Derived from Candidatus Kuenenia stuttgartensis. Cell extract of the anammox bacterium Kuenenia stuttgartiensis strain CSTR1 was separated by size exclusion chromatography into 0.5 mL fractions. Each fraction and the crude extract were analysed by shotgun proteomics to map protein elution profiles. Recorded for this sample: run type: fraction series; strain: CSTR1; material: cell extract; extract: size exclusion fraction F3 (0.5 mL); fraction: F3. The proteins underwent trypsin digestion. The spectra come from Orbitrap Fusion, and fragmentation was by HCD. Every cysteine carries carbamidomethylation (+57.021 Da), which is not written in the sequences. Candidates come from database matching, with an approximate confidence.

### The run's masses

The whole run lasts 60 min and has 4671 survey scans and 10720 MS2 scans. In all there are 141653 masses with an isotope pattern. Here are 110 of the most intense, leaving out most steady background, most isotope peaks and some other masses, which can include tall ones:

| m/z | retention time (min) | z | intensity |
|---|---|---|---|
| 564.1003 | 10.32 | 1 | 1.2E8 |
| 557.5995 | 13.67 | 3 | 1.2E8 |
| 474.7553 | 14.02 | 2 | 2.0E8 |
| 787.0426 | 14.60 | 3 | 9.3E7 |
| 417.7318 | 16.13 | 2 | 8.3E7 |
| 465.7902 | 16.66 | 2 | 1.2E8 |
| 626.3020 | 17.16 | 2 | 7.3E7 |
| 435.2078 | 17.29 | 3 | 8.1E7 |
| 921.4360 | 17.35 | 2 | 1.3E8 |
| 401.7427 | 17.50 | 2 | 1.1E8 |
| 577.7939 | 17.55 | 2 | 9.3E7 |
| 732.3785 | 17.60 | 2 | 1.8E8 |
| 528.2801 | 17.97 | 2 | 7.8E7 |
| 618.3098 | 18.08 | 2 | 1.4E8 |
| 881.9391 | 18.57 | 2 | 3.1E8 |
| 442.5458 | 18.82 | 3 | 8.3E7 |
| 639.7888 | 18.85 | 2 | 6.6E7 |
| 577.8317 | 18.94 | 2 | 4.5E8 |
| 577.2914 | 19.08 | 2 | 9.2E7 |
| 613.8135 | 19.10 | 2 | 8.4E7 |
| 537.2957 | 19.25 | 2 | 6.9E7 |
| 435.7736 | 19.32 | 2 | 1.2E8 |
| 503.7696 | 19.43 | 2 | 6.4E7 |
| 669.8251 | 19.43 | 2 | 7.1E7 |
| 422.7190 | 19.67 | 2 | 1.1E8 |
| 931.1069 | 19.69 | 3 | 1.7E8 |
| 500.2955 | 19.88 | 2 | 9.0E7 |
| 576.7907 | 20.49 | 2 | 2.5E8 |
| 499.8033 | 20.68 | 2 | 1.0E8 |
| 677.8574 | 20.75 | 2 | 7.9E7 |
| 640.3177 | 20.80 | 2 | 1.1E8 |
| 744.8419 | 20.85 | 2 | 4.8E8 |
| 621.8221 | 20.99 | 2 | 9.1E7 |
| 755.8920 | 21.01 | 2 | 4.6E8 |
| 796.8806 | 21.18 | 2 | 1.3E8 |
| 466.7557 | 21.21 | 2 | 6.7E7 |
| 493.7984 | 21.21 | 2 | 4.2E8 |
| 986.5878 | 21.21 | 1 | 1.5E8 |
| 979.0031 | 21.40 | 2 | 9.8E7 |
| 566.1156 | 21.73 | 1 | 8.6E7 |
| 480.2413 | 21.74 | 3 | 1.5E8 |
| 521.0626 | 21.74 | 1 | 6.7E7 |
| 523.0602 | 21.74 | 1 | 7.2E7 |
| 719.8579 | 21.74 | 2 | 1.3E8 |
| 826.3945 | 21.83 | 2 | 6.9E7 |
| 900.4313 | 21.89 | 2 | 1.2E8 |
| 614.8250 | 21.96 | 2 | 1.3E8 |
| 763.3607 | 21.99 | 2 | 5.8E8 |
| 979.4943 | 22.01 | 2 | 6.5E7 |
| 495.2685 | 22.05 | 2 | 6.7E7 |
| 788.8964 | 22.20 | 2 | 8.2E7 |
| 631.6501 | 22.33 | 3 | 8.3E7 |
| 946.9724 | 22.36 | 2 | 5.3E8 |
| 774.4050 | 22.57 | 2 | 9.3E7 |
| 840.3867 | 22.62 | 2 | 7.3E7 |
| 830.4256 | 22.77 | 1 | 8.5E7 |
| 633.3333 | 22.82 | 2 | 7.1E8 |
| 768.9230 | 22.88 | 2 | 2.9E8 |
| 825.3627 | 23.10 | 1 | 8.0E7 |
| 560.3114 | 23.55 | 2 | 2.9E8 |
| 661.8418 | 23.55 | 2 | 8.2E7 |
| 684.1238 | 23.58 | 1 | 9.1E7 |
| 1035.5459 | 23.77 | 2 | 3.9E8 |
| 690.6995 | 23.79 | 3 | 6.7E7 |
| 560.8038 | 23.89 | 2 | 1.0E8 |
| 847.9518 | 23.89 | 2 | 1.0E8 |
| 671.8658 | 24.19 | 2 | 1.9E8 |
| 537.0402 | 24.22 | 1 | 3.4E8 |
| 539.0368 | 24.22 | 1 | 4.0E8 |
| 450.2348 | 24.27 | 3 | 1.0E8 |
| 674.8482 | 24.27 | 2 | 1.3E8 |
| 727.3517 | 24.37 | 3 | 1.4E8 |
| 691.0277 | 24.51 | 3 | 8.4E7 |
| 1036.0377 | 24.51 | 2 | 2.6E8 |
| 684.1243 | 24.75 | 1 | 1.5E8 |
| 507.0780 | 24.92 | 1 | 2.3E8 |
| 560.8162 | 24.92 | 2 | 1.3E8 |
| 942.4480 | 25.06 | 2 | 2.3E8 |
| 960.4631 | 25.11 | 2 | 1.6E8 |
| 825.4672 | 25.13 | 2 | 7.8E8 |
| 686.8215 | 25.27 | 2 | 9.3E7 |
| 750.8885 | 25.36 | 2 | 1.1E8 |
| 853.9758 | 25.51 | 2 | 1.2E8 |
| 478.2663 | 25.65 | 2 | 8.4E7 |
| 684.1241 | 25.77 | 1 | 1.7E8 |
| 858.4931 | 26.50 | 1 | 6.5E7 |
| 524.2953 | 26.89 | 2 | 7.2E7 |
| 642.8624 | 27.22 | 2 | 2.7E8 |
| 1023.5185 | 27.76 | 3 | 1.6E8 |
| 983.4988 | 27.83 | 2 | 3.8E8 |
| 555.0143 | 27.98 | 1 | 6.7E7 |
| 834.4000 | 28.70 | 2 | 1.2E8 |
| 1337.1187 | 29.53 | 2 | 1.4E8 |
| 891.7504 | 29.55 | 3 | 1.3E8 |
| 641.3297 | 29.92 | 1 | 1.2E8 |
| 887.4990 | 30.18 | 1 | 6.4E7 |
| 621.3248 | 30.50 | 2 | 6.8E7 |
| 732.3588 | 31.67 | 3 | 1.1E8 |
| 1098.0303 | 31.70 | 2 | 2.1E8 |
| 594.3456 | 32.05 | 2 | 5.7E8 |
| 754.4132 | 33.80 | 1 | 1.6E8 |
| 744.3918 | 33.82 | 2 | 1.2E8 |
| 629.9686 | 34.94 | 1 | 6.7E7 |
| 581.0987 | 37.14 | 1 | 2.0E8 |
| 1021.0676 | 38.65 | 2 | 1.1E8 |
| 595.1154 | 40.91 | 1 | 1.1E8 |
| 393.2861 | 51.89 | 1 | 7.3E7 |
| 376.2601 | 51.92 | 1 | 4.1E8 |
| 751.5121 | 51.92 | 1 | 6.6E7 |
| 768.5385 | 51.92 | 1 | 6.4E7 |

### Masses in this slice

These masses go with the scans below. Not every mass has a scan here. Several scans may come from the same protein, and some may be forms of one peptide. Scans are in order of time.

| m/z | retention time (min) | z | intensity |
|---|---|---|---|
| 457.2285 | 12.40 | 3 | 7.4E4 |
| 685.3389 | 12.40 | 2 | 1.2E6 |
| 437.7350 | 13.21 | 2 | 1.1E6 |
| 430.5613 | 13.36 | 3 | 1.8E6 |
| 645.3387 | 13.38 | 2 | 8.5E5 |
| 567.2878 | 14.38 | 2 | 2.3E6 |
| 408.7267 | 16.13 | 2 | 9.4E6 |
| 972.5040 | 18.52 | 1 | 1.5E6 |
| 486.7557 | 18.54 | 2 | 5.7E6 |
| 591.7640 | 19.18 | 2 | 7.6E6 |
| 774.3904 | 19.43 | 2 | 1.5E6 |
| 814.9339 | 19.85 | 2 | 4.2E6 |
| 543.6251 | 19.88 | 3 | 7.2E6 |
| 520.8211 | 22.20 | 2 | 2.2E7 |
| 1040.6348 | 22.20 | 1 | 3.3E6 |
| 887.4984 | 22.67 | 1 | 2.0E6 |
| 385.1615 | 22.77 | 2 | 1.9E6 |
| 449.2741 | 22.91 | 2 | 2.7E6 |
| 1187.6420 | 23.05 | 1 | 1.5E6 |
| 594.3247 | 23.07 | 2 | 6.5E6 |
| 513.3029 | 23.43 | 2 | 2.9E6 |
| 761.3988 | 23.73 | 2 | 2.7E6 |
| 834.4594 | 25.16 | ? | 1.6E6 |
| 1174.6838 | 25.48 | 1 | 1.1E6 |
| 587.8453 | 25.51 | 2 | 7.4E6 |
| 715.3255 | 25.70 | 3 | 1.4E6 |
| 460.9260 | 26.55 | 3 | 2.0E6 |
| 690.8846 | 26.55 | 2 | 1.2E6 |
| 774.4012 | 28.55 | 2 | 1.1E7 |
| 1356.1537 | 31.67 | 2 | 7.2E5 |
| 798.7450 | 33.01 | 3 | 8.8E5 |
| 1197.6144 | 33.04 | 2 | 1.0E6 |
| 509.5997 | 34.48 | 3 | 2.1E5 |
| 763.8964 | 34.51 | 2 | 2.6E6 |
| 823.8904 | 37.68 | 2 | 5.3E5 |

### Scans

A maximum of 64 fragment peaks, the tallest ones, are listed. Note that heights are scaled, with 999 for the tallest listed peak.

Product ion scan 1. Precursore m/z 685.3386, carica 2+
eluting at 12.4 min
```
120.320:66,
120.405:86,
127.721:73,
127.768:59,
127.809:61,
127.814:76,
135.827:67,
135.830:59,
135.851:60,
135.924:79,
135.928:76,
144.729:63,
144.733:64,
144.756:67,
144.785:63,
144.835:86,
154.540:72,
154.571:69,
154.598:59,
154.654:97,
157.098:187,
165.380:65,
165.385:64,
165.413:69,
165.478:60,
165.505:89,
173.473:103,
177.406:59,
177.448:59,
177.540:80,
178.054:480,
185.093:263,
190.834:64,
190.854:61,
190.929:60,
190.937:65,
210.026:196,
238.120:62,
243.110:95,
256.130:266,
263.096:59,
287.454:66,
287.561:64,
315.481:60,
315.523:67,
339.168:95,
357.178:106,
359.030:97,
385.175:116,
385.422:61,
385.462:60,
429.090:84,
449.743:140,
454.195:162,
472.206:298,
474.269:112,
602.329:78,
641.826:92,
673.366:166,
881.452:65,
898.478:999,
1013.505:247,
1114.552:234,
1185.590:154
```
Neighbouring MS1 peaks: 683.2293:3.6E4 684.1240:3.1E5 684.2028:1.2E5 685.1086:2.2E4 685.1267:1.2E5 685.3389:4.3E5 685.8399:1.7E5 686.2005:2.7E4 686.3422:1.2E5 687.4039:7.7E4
Top hit: SPATDPQAQAQQK, high
Marked peaks:
  157.098 a(2)
  185.093 b(2)
  238.120 b(3)-H2O
  256.130 b(3)
  339.168 b(4)-H2O
  357.178 b(4)
  385.175 int(PATD)
  449.743 y(8)^2
  454.195 b(5)-H2O
  472.206 b(5)
  474.269 y(4)
  602.329 y(5)
  641.826 y(12)^2
  673.366 y(6)
  881.452 y(8)-NH3
  898.478 y(8)
  1013.505 y(9)
  1114.552 y(10)
  1185.590 y(11)

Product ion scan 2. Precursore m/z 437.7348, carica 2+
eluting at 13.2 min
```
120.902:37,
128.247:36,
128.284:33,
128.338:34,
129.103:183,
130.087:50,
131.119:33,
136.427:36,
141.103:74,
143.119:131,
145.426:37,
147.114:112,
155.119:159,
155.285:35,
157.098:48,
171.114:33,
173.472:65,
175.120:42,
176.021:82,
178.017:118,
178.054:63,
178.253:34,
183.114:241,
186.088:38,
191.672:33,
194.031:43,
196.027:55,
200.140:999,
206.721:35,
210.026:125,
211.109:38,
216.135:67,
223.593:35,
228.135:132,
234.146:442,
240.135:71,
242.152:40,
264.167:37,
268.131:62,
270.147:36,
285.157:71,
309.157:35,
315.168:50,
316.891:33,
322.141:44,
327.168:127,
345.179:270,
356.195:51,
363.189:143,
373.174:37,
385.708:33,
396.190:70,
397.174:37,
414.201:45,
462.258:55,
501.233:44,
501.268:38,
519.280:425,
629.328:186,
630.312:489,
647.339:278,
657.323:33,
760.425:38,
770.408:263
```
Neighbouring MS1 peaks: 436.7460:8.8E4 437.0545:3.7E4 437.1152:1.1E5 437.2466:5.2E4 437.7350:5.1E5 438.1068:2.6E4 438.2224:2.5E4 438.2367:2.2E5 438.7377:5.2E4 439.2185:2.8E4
Top hit: NLQGVESK, high
Marked peaks:
  129.103 y(1)-H2O
  130.087 y(1)-NH3
  147.114 y(1)
  157.098 int(GV)
  186.088 int(QG)
  200.140 a(2)
  211.109 b(2)-NH3
  216.135 y(2)-H2O
  228.135 b(2)
  234.146 y(2)
  242.152 int(LQ)
  285.157 int(QGV)
  315.168 y(6)-H2O^2
  345.179 y(3)-H2O
  356.195 b(3)
  363.189 y(3)
  373.174 int(GVES)
  396.190 b(4)-NH3
  414.201 int(QGVE)
  462.258 y(4)
  501.268 y(5)-H2O
  519.280 y(5)
  629.328 y(6)-H2O
  630.312 y(6)-NH3
  647.339 y(6)
  760.425 y(7)

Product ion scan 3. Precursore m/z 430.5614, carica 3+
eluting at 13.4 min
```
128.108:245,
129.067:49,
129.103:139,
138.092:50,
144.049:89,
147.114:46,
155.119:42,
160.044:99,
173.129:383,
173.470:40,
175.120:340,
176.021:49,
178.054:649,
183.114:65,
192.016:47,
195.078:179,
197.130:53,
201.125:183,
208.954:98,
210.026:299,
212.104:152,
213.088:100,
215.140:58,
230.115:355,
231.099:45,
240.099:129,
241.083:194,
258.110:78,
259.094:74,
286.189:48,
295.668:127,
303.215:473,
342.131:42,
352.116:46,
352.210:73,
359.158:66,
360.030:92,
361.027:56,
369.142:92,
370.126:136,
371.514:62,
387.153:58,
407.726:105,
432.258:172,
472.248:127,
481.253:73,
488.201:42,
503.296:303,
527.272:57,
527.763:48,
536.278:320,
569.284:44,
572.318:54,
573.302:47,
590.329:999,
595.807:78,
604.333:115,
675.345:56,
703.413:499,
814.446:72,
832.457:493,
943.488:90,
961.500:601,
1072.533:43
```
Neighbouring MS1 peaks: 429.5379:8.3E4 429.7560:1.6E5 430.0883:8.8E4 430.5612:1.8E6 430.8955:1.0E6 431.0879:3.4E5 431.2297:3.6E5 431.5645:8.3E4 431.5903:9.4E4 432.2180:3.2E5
Top hit: VTQEELSAEKR, high
Marked peaks:
  173.129 a(2)
  175.120 y(1)
  183.114 b(2)-H2O
  201.125 b(2)
  212.104 int(TQ-H2O)
  230.115 int(TQ)
  231.099 int(EE-CO)
  240.099 int(QE-H2O)
  241.083 int(EE-H2O)
  258.110 int(QE)
  259.094 int(EE)
  286.189 y(2)-NH3
  295.668 y(5)^2
  303.215 y(2)
  352.210 y(6)^2
  359.158 int(TQE)
  369.142 int(QEE-H2O)
  387.153 int(QEE)
  407.726 y(7)-H2O^2
  432.258 y(3)
  472.248 y(8)-H2O^2
  481.253 y(8)^2
  488.201 int(TQEE)
  503.296 y(4)
  536.278 y(9)-H2O^2
  572.318 y(5)-H2O
  573.302 y(5)-NH3
  590.329 y(5)
  595.807 y(10)^2
  703.413 y(6)
  814.446 y(7)-H2O
  832.457 y(7)
  943.488 y(8)-H2O
  961.500 y(8)
  1072.533 y(9)-NH3

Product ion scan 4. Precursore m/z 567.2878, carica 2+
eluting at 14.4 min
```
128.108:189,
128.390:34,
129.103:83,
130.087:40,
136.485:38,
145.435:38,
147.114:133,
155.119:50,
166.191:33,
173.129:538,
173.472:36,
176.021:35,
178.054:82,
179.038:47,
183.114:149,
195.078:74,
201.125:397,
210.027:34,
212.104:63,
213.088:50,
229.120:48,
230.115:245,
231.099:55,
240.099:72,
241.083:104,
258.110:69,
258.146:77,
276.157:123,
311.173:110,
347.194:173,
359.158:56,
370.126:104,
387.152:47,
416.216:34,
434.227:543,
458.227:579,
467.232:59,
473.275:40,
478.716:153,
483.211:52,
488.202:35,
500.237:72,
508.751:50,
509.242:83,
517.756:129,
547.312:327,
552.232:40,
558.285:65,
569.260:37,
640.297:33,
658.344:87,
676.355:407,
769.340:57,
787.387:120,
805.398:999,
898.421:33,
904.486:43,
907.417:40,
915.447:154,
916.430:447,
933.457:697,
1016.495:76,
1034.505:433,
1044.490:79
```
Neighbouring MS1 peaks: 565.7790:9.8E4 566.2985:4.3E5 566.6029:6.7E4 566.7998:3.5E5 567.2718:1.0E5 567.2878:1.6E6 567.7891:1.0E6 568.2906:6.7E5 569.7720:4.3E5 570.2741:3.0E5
Compared with scan 3, the neutral mass is about 156.10 Da lighter. Shared peaks include that scan's b(2). Shifted by that mass: that scan's y(2) to 147.114 (y(1) here), y(3) to 276.157 (y(2) here), y(4) to 347.194 (y(3) here), y(5) to 434.227 (y(4) here), y(6) to 547.312 (y(5) here).
Top hit: VTQEELSAEK, high
Marked peaks:
  129.103 y(1)-H2O
  130.087 y(1)-NH3
  147.114 y(1)
  173.129 a(2)
  183.114 b(2)-H2O
  201.125 b(2)
  212.104 int(TQ-H2O)
  230.115 int(TQ)
  240.099 int(QE-H2O)
  258.110 int(QE)
  258.146 y(2)-H2O
  276.157 y(2)
  311.173 b(3)-H2O
  347.194 y(3)
  359.158 int(TQE)
  387.152 int(QEE)
  416.216 y(4)-H2O
  434.227 y(4)
  458.227 b(4)
  467.232 y(8)^2
  488.202 int(TQEE)
  500.237 int(QEEL)
  508.751 y(9)-H2O^2
  509.242 y(9)-NH3^2
  517.756 y(9)^2
  547.312 y(5)
  558.285 parent-H2O^2
  569.260 b(5)-H2O
  658.344 y(6)-H2O
  676.355 y(6)
  787.387 b(7)
  805.398 y(7)
  915.447 y(8)-H2O
  916.430 y(8)-NH3
  933.457 y(8)
  1016.495 y(9)-H2O
  1034.505 y(9)

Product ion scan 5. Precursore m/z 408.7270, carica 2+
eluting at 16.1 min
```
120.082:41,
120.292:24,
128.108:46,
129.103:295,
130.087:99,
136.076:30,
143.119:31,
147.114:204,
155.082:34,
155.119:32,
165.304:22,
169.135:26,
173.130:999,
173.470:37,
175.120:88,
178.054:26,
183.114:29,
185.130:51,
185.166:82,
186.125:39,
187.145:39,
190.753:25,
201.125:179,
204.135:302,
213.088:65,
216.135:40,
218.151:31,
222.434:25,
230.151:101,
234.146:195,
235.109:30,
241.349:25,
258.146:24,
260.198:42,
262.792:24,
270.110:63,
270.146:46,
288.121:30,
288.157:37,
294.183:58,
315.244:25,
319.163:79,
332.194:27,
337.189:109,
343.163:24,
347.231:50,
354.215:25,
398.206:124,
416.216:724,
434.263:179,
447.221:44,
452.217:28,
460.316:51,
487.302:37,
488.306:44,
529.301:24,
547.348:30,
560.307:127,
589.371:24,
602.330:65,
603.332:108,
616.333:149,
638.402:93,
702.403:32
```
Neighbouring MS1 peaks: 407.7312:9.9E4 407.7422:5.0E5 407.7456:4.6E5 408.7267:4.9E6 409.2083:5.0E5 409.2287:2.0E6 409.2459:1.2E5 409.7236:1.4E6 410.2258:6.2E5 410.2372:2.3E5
Top hit: TVSIPDGK, high
Marked peaks:
  129.103 y(1)-H2O
  130.087 y(1)-NH3
  147.114 y(1)
  173.130 a(2)
  183.114 b(2)-H2O
  186.125 y(2)-H2O
  201.125 b(2)
  204.135 y(2)
  213.088 int(PD)
  270.110 int(PDG)
  270.146 b(3)-H2O
  288.157 b(3)
  319.163 y(3)
  398.206 y(4)-H2O
  416.216 y(4)
  529.301 y(5)
  616.333 y(6)

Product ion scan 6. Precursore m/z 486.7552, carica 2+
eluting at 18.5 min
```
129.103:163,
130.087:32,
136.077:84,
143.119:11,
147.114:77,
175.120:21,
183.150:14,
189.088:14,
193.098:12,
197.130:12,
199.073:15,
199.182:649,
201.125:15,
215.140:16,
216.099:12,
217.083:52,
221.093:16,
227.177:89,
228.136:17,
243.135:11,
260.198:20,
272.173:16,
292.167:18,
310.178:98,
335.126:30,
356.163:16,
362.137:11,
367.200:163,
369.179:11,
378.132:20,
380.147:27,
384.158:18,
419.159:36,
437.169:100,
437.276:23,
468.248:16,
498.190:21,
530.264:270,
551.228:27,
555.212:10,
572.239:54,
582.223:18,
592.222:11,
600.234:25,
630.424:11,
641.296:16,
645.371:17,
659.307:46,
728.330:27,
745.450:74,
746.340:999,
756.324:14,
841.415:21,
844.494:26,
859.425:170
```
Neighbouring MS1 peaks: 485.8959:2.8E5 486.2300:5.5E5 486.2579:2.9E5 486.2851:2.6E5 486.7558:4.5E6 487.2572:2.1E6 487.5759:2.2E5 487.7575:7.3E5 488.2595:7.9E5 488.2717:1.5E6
Top hit: LISEYGYK, high
Marked peaks:
  129.103 y(1)-H2O
  130.087 y(1)-NH3
  136.077 imm Y
  147.114 y(1)
  189.088 int(SE-CO)
  193.098 int(YG-CO)
  199.073 int(SE-H2O)
  199.182 a(2)
  201.125 int(IS)
  217.083 int(SE)
  221.093 int(YG)
  227.177 b(2)
  292.167 y(2)-H2O
  310.178 y(2)
  362.137 int(SEY-H2O)
  367.200 y(3)
  380.147 int(SEY)
  384.158 int(YGY)
  437.169 int(SEYG)
  530.264 y(4)
  641.296 y(5)-H2O
  659.307 y(5)
  728.330 y(6)-H2O
  746.340 y(6)
  841.415 y(7)-H2O
  859.425 y(7)

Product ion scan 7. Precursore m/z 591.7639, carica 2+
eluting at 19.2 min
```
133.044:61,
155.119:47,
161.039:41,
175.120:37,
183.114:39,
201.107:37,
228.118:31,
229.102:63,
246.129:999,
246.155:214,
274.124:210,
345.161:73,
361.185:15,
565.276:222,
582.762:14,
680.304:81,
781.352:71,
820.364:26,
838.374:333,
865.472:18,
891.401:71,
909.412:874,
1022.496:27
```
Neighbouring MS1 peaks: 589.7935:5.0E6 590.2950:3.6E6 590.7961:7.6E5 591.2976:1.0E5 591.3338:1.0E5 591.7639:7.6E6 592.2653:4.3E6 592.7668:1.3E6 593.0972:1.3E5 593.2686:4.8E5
Top hit: CIAGTDGFDAR, high
Marked peaks:
  133.044 a(1)
  175.120 y(1)
  246.129 a(2)
  246.155 y(2)
  274.124 b(2)
  345.161 b(3)
  361.185 y(3)
  565.276 y(5)
  582.762 parent-H2O^2
  680.304 y(6)
  781.352 y(7)
  820.364 y(8)-H2O
  838.374 y(8)
  891.401 y(9)-H2O
  909.412 y(9)
  1022.496 y(10)

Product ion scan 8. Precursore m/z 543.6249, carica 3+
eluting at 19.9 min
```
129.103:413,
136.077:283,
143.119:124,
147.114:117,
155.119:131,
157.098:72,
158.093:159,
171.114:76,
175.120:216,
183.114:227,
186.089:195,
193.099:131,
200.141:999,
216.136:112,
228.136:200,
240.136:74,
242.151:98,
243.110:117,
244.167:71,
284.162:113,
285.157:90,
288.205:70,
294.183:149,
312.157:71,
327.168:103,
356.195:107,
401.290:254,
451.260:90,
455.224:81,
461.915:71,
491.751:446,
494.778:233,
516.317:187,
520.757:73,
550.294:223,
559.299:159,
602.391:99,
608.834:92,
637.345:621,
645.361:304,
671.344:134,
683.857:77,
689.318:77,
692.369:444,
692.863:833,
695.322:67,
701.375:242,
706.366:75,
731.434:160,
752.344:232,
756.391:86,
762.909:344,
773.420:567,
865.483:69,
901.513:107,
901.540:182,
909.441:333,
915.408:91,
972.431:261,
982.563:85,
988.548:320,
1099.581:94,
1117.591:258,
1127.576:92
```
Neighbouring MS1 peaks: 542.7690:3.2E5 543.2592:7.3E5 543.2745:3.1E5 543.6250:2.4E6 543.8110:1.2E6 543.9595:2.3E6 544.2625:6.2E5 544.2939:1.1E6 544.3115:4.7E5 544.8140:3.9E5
Compared with scan 2, this peptide measures about 754.40 Da heavier. The peaks in common include that scan's b(2) and b(3). Shifted by that mass: that scan's y(1) to 901.513 (y(7) here), y(2) to 988.548 (y(8) here), y(3) to 1117.591 (y(9) here).
Top hit: NLQGVESKQEDLIR, high
Marked peaks:
  129.103 int(GV-CO)
  157.098 int(GV)
  158.093 y(1)-NH3
  175.120 y(1)
  186.089 int(QG)
  200.141 a(2)
  216.136 int(SK)
  228.136 b(2)
  242.151 int(LQ)
  285.157 int(QGV)
  288.205 y(2)
  356.195 b(3)
  401.290 y(3)
  451.260 y(7)^2
  494.778 y(8)^2
  516.317 y(4)
  550.294 y(9)-H2O^2
  559.299 y(9)^2
  608.834 y(10)^2
  637.345 y(11)^2
  645.361 y(5)
  671.344 b(12)^2
  692.369 y(12)-H2O^2
  692.863 y(12)-NH3^2
  701.375 y(12)^2
  756.391 y(6)-NH3
  773.420 y(6)
  901.513 y(7)
  988.548 y(8)
  1099.581 y(9)-H2O
  1117.591 y(9)

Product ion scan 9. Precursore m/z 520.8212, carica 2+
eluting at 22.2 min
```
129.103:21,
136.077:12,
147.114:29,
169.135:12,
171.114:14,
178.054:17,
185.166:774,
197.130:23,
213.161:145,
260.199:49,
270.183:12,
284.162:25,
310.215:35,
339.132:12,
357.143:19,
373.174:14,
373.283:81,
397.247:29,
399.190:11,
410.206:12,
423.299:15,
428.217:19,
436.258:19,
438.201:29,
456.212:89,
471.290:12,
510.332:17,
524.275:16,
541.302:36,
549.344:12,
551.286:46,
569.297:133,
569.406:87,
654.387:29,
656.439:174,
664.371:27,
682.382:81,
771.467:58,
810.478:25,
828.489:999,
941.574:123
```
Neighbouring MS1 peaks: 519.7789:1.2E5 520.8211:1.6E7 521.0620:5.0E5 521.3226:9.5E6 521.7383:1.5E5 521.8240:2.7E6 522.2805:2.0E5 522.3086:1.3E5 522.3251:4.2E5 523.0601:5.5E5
Top hit: VIGDSPVILK, high
Marked peaks:
  129.103 y(1)-H2O
  147.114 y(1)
  169.135 int(PV-CO)
  171.114 int(IG)
  185.166 a(2)
  197.130 int(PV)
  213.161 b(2)
  260.199 y(2)
  270.183 b(3)
  284.162 int(SPV)
  310.215 int(PVI)
  357.143 int(GDSP)
  373.174 int(IGDS)
  373.283 y(3)
  397.247 int(SPVI)
  399.190 int(DSPV)
  423.299 int(PVIL)
  471.290 y(9)^2
  541.302 a(6)
  551.286 b(6)-H2O
  569.297 b(6)
  569.406 y(5)
  656.439 y(6)
  771.467 y(7)
  810.478 y(8)-H2O
  828.489 y(8)
  941.574 y(9)

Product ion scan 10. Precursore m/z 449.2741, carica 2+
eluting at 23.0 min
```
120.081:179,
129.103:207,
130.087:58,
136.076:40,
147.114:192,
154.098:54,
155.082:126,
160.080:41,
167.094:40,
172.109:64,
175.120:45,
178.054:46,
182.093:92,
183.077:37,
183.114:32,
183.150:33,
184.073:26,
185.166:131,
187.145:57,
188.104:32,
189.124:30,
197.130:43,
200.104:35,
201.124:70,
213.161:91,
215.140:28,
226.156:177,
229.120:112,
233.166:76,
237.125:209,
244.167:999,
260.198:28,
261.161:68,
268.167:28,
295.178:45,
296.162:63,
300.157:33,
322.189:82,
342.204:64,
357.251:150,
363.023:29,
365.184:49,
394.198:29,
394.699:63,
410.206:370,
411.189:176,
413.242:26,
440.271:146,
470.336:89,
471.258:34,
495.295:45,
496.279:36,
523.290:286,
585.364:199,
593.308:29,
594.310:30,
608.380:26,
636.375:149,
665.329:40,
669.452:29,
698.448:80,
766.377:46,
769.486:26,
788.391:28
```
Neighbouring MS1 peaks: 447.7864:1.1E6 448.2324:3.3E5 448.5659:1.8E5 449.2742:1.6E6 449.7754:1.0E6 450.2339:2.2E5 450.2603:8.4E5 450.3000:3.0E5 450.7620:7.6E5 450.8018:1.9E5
Top hit: QALDILPK, high
Marked peaks:
  129.103 y(1)-H2O
  130.087 y(1)-NH3
  147.114 y(1)
  172.109 a(2)
  182.093 b(2)-H2O
  183.077 b(2)-NH3
  200.104 b(2)
  201.124 int(LD-CO)
  226.156 y(2)-H2O
  229.120 int(LD)
  244.167 y(2)
  295.178 b(3)-H2O
  296.162 b(3)-NH3
  300.157 int(ALD)
  342.204 int(LDI)
  357.251 y(3)
  410.206 b(4)-H2O
  411.189 b(4)-NH3
  413.242 int(ALDI)
  440.271 parent-H2O^2
  470.336 y(4)
  523.290 b(5)-H2O
  585.364 y(5)
  636.375 b(6)-H2O
  698.448 y(6)
  769.486 y(7)

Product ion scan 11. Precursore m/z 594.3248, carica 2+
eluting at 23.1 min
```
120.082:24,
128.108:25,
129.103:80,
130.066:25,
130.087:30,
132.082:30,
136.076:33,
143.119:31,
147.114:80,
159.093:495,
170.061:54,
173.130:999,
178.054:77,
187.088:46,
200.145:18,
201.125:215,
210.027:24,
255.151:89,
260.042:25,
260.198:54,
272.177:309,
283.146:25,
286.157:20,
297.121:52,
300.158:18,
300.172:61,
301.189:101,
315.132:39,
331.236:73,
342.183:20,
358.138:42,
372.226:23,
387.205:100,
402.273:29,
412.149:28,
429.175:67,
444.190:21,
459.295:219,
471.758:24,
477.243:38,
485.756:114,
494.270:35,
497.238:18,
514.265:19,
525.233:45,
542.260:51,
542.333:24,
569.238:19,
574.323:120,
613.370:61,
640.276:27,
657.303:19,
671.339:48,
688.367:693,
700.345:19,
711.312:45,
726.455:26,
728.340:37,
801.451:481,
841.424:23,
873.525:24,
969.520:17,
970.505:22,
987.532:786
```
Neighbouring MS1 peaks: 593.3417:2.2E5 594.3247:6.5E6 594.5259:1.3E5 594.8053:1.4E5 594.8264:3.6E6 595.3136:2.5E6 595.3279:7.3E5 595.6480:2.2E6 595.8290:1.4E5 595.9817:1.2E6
Top hit: TVWINDGAALK, high
Marked peaks:
  129.103 y(1)-H2O
  130.087 y(1)-NH3
  147.114 y(1)
  159.093 imm W
  173.130 a(2)
  201.125 b(2)
  260.198 y(2)
  272.177 int(WI-CO)
  286.157 int(VW)
  300.172 int(WI)
  315.132 int(DGAA)
  331.236 y(3)
  358.138 int(NDGA)
  387.205 b(3)
  402.273 y(4)
  459.295 y(5)
  485.756 y(9)-NH3^2
  494.270 y(9)^2
  574.323 y(6)
  671.339 y(7)-NH3
  688.367 y(7)
  801.451 y(8)
  969.520 y(9)-H2O
  970.505 y(9)-NH3
  987.532 y(9)

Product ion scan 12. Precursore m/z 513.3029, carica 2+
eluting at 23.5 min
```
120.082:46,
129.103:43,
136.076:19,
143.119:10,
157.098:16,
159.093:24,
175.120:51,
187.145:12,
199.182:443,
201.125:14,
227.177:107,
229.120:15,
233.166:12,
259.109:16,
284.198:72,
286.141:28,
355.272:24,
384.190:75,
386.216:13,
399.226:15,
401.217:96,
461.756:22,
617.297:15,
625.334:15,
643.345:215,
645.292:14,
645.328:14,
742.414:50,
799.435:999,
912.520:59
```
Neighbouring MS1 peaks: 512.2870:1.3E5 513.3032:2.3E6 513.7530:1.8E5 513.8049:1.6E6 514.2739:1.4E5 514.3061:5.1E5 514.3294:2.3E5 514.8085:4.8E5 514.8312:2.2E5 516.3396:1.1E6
Top hit: LIGVEIPER, high
Marked peaks:
  129.103 int(GV-CO)
  157.098 int(GV)
  175.120 y(1)
  199.182 a(2)
  201.125 int(VE-CO)
  227.177 b(2)
  229.120 int(VE)
  284.198 b(3)
  286.141 int(GVE)
  384.190 y(3)-NH3
  399.226 int(IGVE)
  401.217 y(3)
  625.334 y(5)-H2O
  643.345 y(5)
  742.414 y(6)
  799.435 y(7)
  912.520 y(8)

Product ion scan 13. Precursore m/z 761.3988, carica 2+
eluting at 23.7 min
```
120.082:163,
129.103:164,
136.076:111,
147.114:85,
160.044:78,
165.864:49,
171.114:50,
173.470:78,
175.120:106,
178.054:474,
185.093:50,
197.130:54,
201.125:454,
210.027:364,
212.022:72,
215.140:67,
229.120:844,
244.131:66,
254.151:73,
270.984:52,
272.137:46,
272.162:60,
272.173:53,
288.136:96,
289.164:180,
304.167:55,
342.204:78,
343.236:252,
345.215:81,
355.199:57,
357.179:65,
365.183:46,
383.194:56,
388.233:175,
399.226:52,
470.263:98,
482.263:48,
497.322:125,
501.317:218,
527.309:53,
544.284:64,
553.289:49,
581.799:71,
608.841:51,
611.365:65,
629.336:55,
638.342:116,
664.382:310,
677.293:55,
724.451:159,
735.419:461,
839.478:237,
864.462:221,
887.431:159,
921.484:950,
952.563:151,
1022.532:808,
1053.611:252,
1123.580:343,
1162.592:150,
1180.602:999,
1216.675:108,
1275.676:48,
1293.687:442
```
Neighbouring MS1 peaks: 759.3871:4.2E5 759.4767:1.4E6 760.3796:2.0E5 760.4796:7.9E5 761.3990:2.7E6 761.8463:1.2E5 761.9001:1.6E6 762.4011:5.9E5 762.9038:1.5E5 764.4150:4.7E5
Top hit: VELGTTGEAYLVNR, high
Marked peaks:
  136.076 imm Y
  171.114 int(LG)
  175.120 y(1)
  201.125 a(2)
  229.120 b(2)
  254.151 int(LGT-H2O)
  272.137 y(2)-NH3
  272.162 int(LGT)
  289.164 y(2)
  342.204 b(3)
  388.233 y(3)
  399.226 b(4)
  482.263 b(5)-H2O
  501.317 y(4)
  553.289 y(10)-H2O^2
  581.799 y(11)-H2O^2
  638.342 y(12)-H2O^2
  664.382 y(5)
  735.419 y(6)
  864.462 y(7)
  921.484 y(8)
  1022.532 y(9)
  1123.580 y(10)
  1162.592 y(11)-H2O
  1180.602 y(11)
  1275.676 y(12)-H2O
  1293.687 y(12)
Apparently also in the isolation window: GTFYTIDLNPKPR, 2+, precursor 761.41. Ions: y(2) 272.173, y(4) 497.322, y(5) 611.365, y(6) 724.451, y(7) 839.478, y(8) 952.563, y(9) 1053.611, y(10) 1216.675

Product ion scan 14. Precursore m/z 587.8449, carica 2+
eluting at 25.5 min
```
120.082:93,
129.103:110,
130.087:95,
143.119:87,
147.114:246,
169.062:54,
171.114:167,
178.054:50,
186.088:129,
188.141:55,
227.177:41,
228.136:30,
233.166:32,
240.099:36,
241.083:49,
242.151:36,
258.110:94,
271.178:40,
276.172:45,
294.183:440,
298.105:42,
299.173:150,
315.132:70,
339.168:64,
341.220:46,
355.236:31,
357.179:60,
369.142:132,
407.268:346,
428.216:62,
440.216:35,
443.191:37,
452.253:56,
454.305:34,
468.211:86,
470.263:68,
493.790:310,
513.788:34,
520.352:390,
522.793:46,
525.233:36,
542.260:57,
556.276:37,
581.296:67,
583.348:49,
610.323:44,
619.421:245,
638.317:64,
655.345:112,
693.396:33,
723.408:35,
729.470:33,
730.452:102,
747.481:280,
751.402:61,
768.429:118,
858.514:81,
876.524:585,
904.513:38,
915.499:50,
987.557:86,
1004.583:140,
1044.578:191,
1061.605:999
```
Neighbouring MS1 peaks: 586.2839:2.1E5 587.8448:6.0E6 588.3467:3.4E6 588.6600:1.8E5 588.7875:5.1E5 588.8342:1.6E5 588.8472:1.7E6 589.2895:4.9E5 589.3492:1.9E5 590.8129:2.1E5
Top hit: IGQEQVLLFK, high
Marked peaks:
  120.082 imm F
  129.103 y(1)-H2O
  130.087 y(1)-NH3
  143.119 a(2)
  147.114 y(1)
  171.114 b(2)
  186.088 int(GQ)
  227.177 int(LL)
  228.136 int(QV)
  240.099 int(QE-H2O)
  258.110 int(QE)
  271.178 a(3)
  276.172 y(2)-H2O
  294.183 y(2)
  299.173 b(3)
  315.132 int(GQE)
  339.168 int(EQV-H2O)
  341.220 int(QVL)
  357.179 int(EQV)
  407.268 y(3)
  428.216 b(4)
  443.191 int(GQEQ)
  454.305 int(QVLL)
  470.263 int(EQVL)
  493.790 y(8)-H2O^2
  520.352 y(4)
  522.793 y(9)-NH3^2
  556.276 b(5)
  619.421 y(5)
  638.317 b(6)-NH3
  655.345 b(6)
  730.452 y(6)-NH3
  747.481 y(6)
  751.402 b(7)-NH3
  768.429 b(7)
  858.514 y(7)-H2O
  876.524 y(7)
  987.557 y(8)-NH3
  1004.583 y(8)
  1044.578 y(9)-NH3
  1061.605 y(9)

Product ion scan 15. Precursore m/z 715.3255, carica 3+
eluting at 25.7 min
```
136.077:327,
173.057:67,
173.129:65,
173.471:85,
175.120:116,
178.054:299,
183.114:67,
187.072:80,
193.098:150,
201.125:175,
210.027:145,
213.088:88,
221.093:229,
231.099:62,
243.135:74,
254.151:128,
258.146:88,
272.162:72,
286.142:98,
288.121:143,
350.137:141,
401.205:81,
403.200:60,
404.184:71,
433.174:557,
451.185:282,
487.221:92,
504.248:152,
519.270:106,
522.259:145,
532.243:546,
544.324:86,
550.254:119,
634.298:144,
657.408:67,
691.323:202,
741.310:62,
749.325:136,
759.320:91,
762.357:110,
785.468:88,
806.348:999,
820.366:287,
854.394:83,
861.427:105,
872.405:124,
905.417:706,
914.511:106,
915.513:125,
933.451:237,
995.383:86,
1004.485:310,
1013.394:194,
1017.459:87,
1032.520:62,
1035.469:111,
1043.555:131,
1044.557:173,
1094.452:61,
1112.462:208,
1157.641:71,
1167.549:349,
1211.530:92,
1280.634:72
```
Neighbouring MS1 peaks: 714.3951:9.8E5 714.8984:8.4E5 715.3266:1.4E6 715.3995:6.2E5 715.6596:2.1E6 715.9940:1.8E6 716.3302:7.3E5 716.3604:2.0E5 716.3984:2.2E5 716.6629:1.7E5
Top hit: EMDIHEEEVVIENECIR, fairly high
Marked peaks:
  175.120 y(1)
  691.323 y(5)
  820.366 y(6)
  933.451 y(7)
  995.383 b(8)-H2O
  1013.394 b(8)
  1032.520 y(8)
  1094.452 b(9)-H2O
  1112.462 b(9)
  1211.530 b(10)

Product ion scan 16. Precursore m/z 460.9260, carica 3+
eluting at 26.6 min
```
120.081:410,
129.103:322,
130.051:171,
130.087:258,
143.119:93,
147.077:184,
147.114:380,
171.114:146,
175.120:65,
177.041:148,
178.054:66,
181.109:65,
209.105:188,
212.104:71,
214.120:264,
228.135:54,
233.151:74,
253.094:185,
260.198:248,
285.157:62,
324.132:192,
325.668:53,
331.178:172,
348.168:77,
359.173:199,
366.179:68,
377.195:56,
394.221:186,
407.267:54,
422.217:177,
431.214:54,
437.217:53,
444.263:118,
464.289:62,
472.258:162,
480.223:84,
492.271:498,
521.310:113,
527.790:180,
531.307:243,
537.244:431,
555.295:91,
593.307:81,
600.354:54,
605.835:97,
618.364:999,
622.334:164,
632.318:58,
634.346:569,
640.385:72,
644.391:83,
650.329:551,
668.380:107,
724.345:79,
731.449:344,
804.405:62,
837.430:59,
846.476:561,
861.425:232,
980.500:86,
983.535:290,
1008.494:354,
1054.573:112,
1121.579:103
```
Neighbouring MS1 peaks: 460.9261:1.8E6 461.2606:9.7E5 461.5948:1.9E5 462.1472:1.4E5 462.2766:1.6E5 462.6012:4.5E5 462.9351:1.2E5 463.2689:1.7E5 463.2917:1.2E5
Top hit: IGGVAHDLPGGFLK, high
Marked peaks:
  120.081 imm F
  129.103 y(1)-H2O
  130.087 y(1)-NH3
  143.119 a(2)
  147.114 y(1)
  171.114 b(2)
  181.109 int(AH-CO)
  209.105 int(AH)
  212.104 int(PGG)
  214.120 int(GGV)
  228.135 b(3)
  253.094 int(HD)
  260.198 y(2)
  285.157 int(GGVA)
  324.132 int(AHD)
  325.668 b(7)^2
  359.173 int(PGGF)
  366.179 int(HDL)
  407.267 y(3)
  437.217 int(AHDL)
  464.289 y(4)
  472.258 int(PGGFL)
  492.271 y(9)^2
  521.310 y(5)
  527.790 y(10)^2
  605.835 y(12)^2
  618.364 y(6)
  622.334 a(7)
  632.318 b(7)-H2O
  634.346 y(13)^2
  650.329 b(7)
  731.449 y(7)
  846.476 y(8)
  983.535 y(9)
  1054.573 y(10)
  1121.579 b(12)

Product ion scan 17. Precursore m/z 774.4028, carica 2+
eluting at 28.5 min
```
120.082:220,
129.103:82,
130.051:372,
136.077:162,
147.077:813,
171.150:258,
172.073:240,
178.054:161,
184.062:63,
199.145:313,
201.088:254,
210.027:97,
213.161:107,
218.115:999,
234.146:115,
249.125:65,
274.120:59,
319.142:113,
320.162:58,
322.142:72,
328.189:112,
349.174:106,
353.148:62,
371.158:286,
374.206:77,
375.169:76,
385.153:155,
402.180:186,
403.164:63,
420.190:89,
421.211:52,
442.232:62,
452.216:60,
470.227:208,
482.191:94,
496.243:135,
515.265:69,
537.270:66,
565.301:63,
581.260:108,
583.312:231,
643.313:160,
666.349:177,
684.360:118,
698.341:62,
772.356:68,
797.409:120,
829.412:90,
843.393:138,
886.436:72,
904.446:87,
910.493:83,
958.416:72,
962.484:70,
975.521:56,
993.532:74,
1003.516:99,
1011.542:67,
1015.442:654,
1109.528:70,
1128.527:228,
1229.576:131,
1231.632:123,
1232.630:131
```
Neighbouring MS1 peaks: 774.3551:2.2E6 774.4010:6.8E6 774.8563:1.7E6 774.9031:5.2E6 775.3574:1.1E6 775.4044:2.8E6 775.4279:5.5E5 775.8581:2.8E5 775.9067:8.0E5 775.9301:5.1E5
Top hit: VVEPGTDVLTYGVAQ, high
Marked peaks:
  130.051 y(1)-NH3
  136.077 imm Y
  147.077 y(1)
  171.150 a(2)
  199.145 b(2)
  201.088 y(2)-NH3
  213.161 int(VL)
  218.115 y(2)
  320.162 int(YGV)
  322.142 int(TYG)
  328.189 b(3)
  371.158 int(PGTD)
  374.206 y(4)
  421.211 int(TYGV)
  470.227 int(PGTDV)
  537.270 y(5)
  565.301 b(6)-H2O
  583.312 b(6)
  698.341 b(7)
  797.409 b(8)
  910.493 b(9)
  993.532 b(10)-H2O
  1011.542 b(10)
  1231.632 b(12)
  1232.630 b(12) M+1

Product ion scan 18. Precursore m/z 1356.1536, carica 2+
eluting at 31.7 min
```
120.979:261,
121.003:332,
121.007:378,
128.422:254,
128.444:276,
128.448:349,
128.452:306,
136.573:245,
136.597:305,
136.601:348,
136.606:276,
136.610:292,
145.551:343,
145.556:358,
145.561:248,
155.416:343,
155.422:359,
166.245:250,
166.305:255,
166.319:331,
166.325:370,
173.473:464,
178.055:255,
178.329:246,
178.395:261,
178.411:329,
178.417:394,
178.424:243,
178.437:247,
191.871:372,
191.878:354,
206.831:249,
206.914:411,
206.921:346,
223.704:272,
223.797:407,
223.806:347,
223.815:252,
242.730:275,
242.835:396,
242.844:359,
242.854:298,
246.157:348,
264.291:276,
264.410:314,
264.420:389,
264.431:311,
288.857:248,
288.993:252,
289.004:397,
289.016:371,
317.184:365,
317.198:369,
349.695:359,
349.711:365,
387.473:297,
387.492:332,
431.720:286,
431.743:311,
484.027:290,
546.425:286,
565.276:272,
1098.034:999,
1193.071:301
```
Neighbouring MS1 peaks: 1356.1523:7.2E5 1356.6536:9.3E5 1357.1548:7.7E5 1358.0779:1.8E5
Top hit: VVEPGTDVLTYGVAQCIAGTDGFDAR, low
Marked peaks:
  246.157 y(2)
  565.276 y(5)

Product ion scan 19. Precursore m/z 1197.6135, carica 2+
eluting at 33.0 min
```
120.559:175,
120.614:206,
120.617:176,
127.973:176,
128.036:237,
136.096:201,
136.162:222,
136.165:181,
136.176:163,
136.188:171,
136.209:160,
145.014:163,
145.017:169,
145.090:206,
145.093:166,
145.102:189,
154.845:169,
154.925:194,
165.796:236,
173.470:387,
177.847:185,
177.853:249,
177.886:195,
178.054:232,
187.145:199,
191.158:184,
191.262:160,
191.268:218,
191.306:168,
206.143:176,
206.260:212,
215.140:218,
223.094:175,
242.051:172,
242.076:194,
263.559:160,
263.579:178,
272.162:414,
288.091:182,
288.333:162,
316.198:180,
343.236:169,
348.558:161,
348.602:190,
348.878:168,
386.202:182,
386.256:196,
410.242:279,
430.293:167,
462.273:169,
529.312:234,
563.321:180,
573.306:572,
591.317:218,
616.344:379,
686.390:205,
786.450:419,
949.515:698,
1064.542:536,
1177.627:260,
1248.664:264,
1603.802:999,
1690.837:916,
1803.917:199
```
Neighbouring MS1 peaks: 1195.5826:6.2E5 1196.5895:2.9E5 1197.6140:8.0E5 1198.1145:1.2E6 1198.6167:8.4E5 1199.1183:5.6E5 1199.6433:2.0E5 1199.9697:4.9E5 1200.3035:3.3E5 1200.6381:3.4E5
Top hit: TIGVGYISPEEAIDYGLSGPSLR, high
Marked peaks:
  187.145 a(2)
  215.140 b(2)
  272.162 b(3)
  410.242 b(5)-H2O
  529.312 y(5)
  563.321 a(6)
  573.306 b(6)-H2O
  591.317 b(6)
  616.344 y(6)
  686.390 b(7)-H2O
  786.450 y(8)
  949.515 y(9)
  1064.542 y(10)
  1177.627 y(11)
  1248.664 y(12)
  1603.802 y(15)
  1690.837 y(16)
  1803.917 y(17)

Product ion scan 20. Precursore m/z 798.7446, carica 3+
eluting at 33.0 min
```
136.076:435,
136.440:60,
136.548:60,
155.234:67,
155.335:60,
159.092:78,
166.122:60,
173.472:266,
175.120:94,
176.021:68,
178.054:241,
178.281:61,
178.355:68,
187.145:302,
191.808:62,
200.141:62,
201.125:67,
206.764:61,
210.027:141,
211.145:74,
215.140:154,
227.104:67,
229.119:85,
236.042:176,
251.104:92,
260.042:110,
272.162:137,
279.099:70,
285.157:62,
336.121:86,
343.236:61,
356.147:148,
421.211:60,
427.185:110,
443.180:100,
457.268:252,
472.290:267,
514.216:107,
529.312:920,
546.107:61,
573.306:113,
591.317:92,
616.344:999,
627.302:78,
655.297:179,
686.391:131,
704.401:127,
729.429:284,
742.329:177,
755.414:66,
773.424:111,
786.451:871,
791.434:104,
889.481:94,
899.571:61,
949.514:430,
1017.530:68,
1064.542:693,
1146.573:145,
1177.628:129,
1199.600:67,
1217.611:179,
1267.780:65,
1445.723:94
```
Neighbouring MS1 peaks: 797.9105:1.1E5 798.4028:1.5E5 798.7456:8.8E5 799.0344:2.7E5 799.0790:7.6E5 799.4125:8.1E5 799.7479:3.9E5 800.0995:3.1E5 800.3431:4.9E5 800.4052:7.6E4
Same neutral mass as scan 19, in a different charge state and at about the same time. Recurring here: scan 19's b(3), b(6), y(5), y(6), y(8), y(9), y(10) and y(11).
Top hit: TIGVGYISPEEAIDYGLSGPSLR, high
Marked peaks:
  136.076 imm Y
  175.120 y(1)
  187.145 a(2)
  201.125 int(IS)
  215.140 b(2)
  227.104 int(PE)
  229.119 int(ID)
  251.104 int(DY-CO)
  272.162 b(3)
  279.099 int(DY)
  336.121 int(DYG)
  356.147 int(PEE)
  421.211 int(GYIS)
  427.185 int(PEEA)
  443.180 int(SPEE)
  472.290 y(4)
  529.312 y(5)
  573.306 b(6)-H2O
  591.317 b(6)
  616.344 y(6)
  655.297 int(PEEAID)
  686.391 b(7)-H2O
  704.401 b(7)
  729.429 y(7)
  773.424 b(8)-H2O
  786.451 y(8)
  791.434 b(8)
  949.514 y(9)
  1017.530 b(10)
  1064.542 y(10)
  1146.573 b(11)
  1177.628 y(11)
  1199.600 b(12)-H2O
  1217.611 b(12)
  1445.723 b(14)

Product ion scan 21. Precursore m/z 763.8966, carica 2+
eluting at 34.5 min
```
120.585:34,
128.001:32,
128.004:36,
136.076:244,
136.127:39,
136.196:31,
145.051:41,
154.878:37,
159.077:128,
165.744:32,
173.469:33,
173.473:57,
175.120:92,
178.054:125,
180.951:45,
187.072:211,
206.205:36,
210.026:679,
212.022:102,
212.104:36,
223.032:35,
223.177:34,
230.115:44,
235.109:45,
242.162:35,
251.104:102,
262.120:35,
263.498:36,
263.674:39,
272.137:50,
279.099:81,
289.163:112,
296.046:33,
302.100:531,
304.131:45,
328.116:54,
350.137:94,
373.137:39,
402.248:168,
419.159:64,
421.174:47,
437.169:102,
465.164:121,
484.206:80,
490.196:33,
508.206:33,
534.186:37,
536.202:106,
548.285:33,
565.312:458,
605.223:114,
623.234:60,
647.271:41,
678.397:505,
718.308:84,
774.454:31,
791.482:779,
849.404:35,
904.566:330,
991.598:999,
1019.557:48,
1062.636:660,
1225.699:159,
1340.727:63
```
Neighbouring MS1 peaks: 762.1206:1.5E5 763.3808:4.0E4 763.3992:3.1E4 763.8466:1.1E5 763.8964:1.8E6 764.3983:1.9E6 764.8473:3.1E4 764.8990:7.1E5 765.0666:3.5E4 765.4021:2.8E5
Top hit: DADYASILLYLNR, high
Marked peaks:
  136.076 imm Y
  159.077 a(2)
  175.120 y(1)
  187.072 b(2)
  235.109 int(YA)
  251.104 int(DY-CO)
  272.137 y(2)-NH3
  279.099 int(DY)
  289.163 y(2)
  302.100 b(3)
  350.137 int(ADY)
  402.248 y(3)
  421.174 int(ADYA)
  437.169 a(4)
  465.164 b(4)
  508.206 a(5)
  536.202 b(5)
  548.285 y(4)-NH3
  565.312 y(4)
  605.223 b(6)-H2O
  623.234 b(6)
  678.397 y(5)
  718.308 b(7)-H2O
  774.454 y(6)-NH3
  791.482 y(6)
  849.404 b(8)
  904.566 y(7)
  991.598 y(8)
  1062.636 y(9)
  1225.699 y(10)
  1340.727 y(11)

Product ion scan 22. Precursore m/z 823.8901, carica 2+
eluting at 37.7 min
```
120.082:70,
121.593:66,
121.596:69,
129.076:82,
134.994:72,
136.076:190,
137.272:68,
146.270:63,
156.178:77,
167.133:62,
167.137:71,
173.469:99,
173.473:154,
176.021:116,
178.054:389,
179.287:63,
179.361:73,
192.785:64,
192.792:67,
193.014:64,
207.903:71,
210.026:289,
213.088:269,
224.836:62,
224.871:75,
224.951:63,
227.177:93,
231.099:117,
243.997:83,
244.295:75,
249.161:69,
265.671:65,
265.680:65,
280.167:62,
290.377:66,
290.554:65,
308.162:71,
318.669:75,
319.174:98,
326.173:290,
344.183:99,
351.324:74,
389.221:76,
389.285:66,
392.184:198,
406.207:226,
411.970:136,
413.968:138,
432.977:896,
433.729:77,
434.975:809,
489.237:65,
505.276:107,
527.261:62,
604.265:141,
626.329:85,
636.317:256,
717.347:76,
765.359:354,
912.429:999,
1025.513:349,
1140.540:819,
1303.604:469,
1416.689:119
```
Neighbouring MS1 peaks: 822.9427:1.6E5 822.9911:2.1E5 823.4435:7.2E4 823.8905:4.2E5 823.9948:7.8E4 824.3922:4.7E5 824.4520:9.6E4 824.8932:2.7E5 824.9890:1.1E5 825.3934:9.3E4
Top hit: ETLYDIFEMVSGSR, high
Marked peaks:
  120.082 imm F
  136.076 imm Y
  213.088 b(2)-H2O
  231.099 b(2)
  319.174 y(3)
  326.173 b(3)-H2O
  344.183 b(3)
  392.184 int(LYD)
  406.207 y(4)
  489.237 b(4)-H2O
  505.276 y(5)
  604.265 b(5)-H2O
  636.317 y(6)
  717.347 b(6)-H2O
  765.359 y(7)
  912.429 y(8)
  1025.513 y(9)
  1140.540 y(10)
  1303.604 y(11)
  1416.689 y(12)

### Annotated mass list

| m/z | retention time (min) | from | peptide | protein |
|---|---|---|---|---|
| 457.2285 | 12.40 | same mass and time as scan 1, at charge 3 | SPATDPQAQAQQK | YidC |
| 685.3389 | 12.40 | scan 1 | SPATDPQAQAQQK | YidC |
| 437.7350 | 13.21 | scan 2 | NLQGVESK | Cache domain-containing protein (Q1Q1D0) |
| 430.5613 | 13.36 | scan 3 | VTQEELSAEKR | YidC |
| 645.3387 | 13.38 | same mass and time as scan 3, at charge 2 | VTQEELSAEKR | YidC |
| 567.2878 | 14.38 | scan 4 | VTQEELSAEK | YidC |
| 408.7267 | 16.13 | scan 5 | TVSIPDGK | YidC |
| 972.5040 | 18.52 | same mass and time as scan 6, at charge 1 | LISEYGYK | Cache domain-containing protein (Q1Q1D0) |
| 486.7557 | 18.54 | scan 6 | LISEYGYK | Cache domain-containing protein (Q1Q1D0) |
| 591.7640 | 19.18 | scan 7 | CIAGTDGFDAR | Cache domain-containing protein (Q1Q1D0) |
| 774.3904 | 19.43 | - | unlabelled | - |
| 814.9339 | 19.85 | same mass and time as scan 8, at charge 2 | NLQGVESKQEDLIR | Cache domain-containing protein (Q1Q1D0) |
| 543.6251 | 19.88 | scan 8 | NLQGVESKQEDLIR | Cache domain-containing protein (Q1Q1D0) |
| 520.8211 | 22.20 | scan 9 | VIGDSPVILK | Cache domain-containing protein (Q1Q1D0) |
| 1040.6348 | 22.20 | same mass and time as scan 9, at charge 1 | VIGDSPVILK | Cache domain-containing protein (Q1Q1D0) |
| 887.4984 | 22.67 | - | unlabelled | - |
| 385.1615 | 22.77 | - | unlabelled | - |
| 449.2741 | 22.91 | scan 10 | QALDILPK | nuoD |
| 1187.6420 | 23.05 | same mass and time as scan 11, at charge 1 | TVWINDGAALK | YidC |
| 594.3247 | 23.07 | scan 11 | TVWINDGAALK | YidC |
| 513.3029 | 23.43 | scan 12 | LIGVEIPER | nuoD |
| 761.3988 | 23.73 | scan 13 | VELGTTGEAYLVNR | Cache domain-containing protein (Q1Q1D0) |
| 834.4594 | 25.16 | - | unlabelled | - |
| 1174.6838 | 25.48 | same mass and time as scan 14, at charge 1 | IGQEQVLLFK | YidC |
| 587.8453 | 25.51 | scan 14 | IGQEQVLLFK | YidC |
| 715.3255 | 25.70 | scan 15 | EMDIHEEEVVIENECIR | YidC |
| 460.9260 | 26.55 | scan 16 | IGGVAHDLPGGFLK | nuoD |
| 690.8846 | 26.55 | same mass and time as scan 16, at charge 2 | IGGVAHDLPGGFLK | nuoD |
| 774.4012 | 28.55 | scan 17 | VVEPGTDVLTYGVAQ | Cache domain-containing protein (Q1Q1D0) |
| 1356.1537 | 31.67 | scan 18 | VVEPGTDVLTYGVAQCIAGTDGFDAR (only a guess) | Cache domain-containing protein (Q1Q1D0), if the peptide is right |
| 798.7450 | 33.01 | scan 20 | TIGVGYISPEEAIDYGLSGPSLR | nuoD |
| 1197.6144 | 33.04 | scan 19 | TIGVGYISPEEAIDYGLSGPSLR | nuoD |
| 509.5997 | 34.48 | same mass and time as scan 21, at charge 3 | DADYASILLYLNR | Cache domain-containing protein (Q1Q1D0) |
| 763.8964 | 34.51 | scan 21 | DADYASILLYLNR | Cache domain-containing protein (Q1Q1D0) |
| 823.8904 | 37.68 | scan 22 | ETLYDIFEMVSGSR | nuoD |

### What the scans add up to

- Scans 1, 3, 4, 5, 11, 14 and 15: 7 peptides of Membrane protein insertase YidC (YidC, Q1PZG1, Kuenenia stuttgartiensis). These scans cover residues 34-44, 68-95, 165-172, 408-417 and 503-515 of its 563 residues.
- Scans 2, 6, 7, 8, 9, 13, 17 and 21: 8 peptides of Cache domain-containing protein (kuste3052, Q1Q1D0, Kuenenia stuttgartiensis). These scans cover residues 47-60, 72-81, 89-109, 206-219 and 249-274 of its 352 residues. Scan 18 may belong here too.
- Scans 10, 12, 16, 19, 20 and 22: 5 peptides of NADH-quinone oxidoreductase subunit D (nuoD, Q1PWG8, Kuenenia stuttgartiensis). These scans cover residues 91-99, 141-154, 162-175, 205-227 and 279-286 of its 396 residues.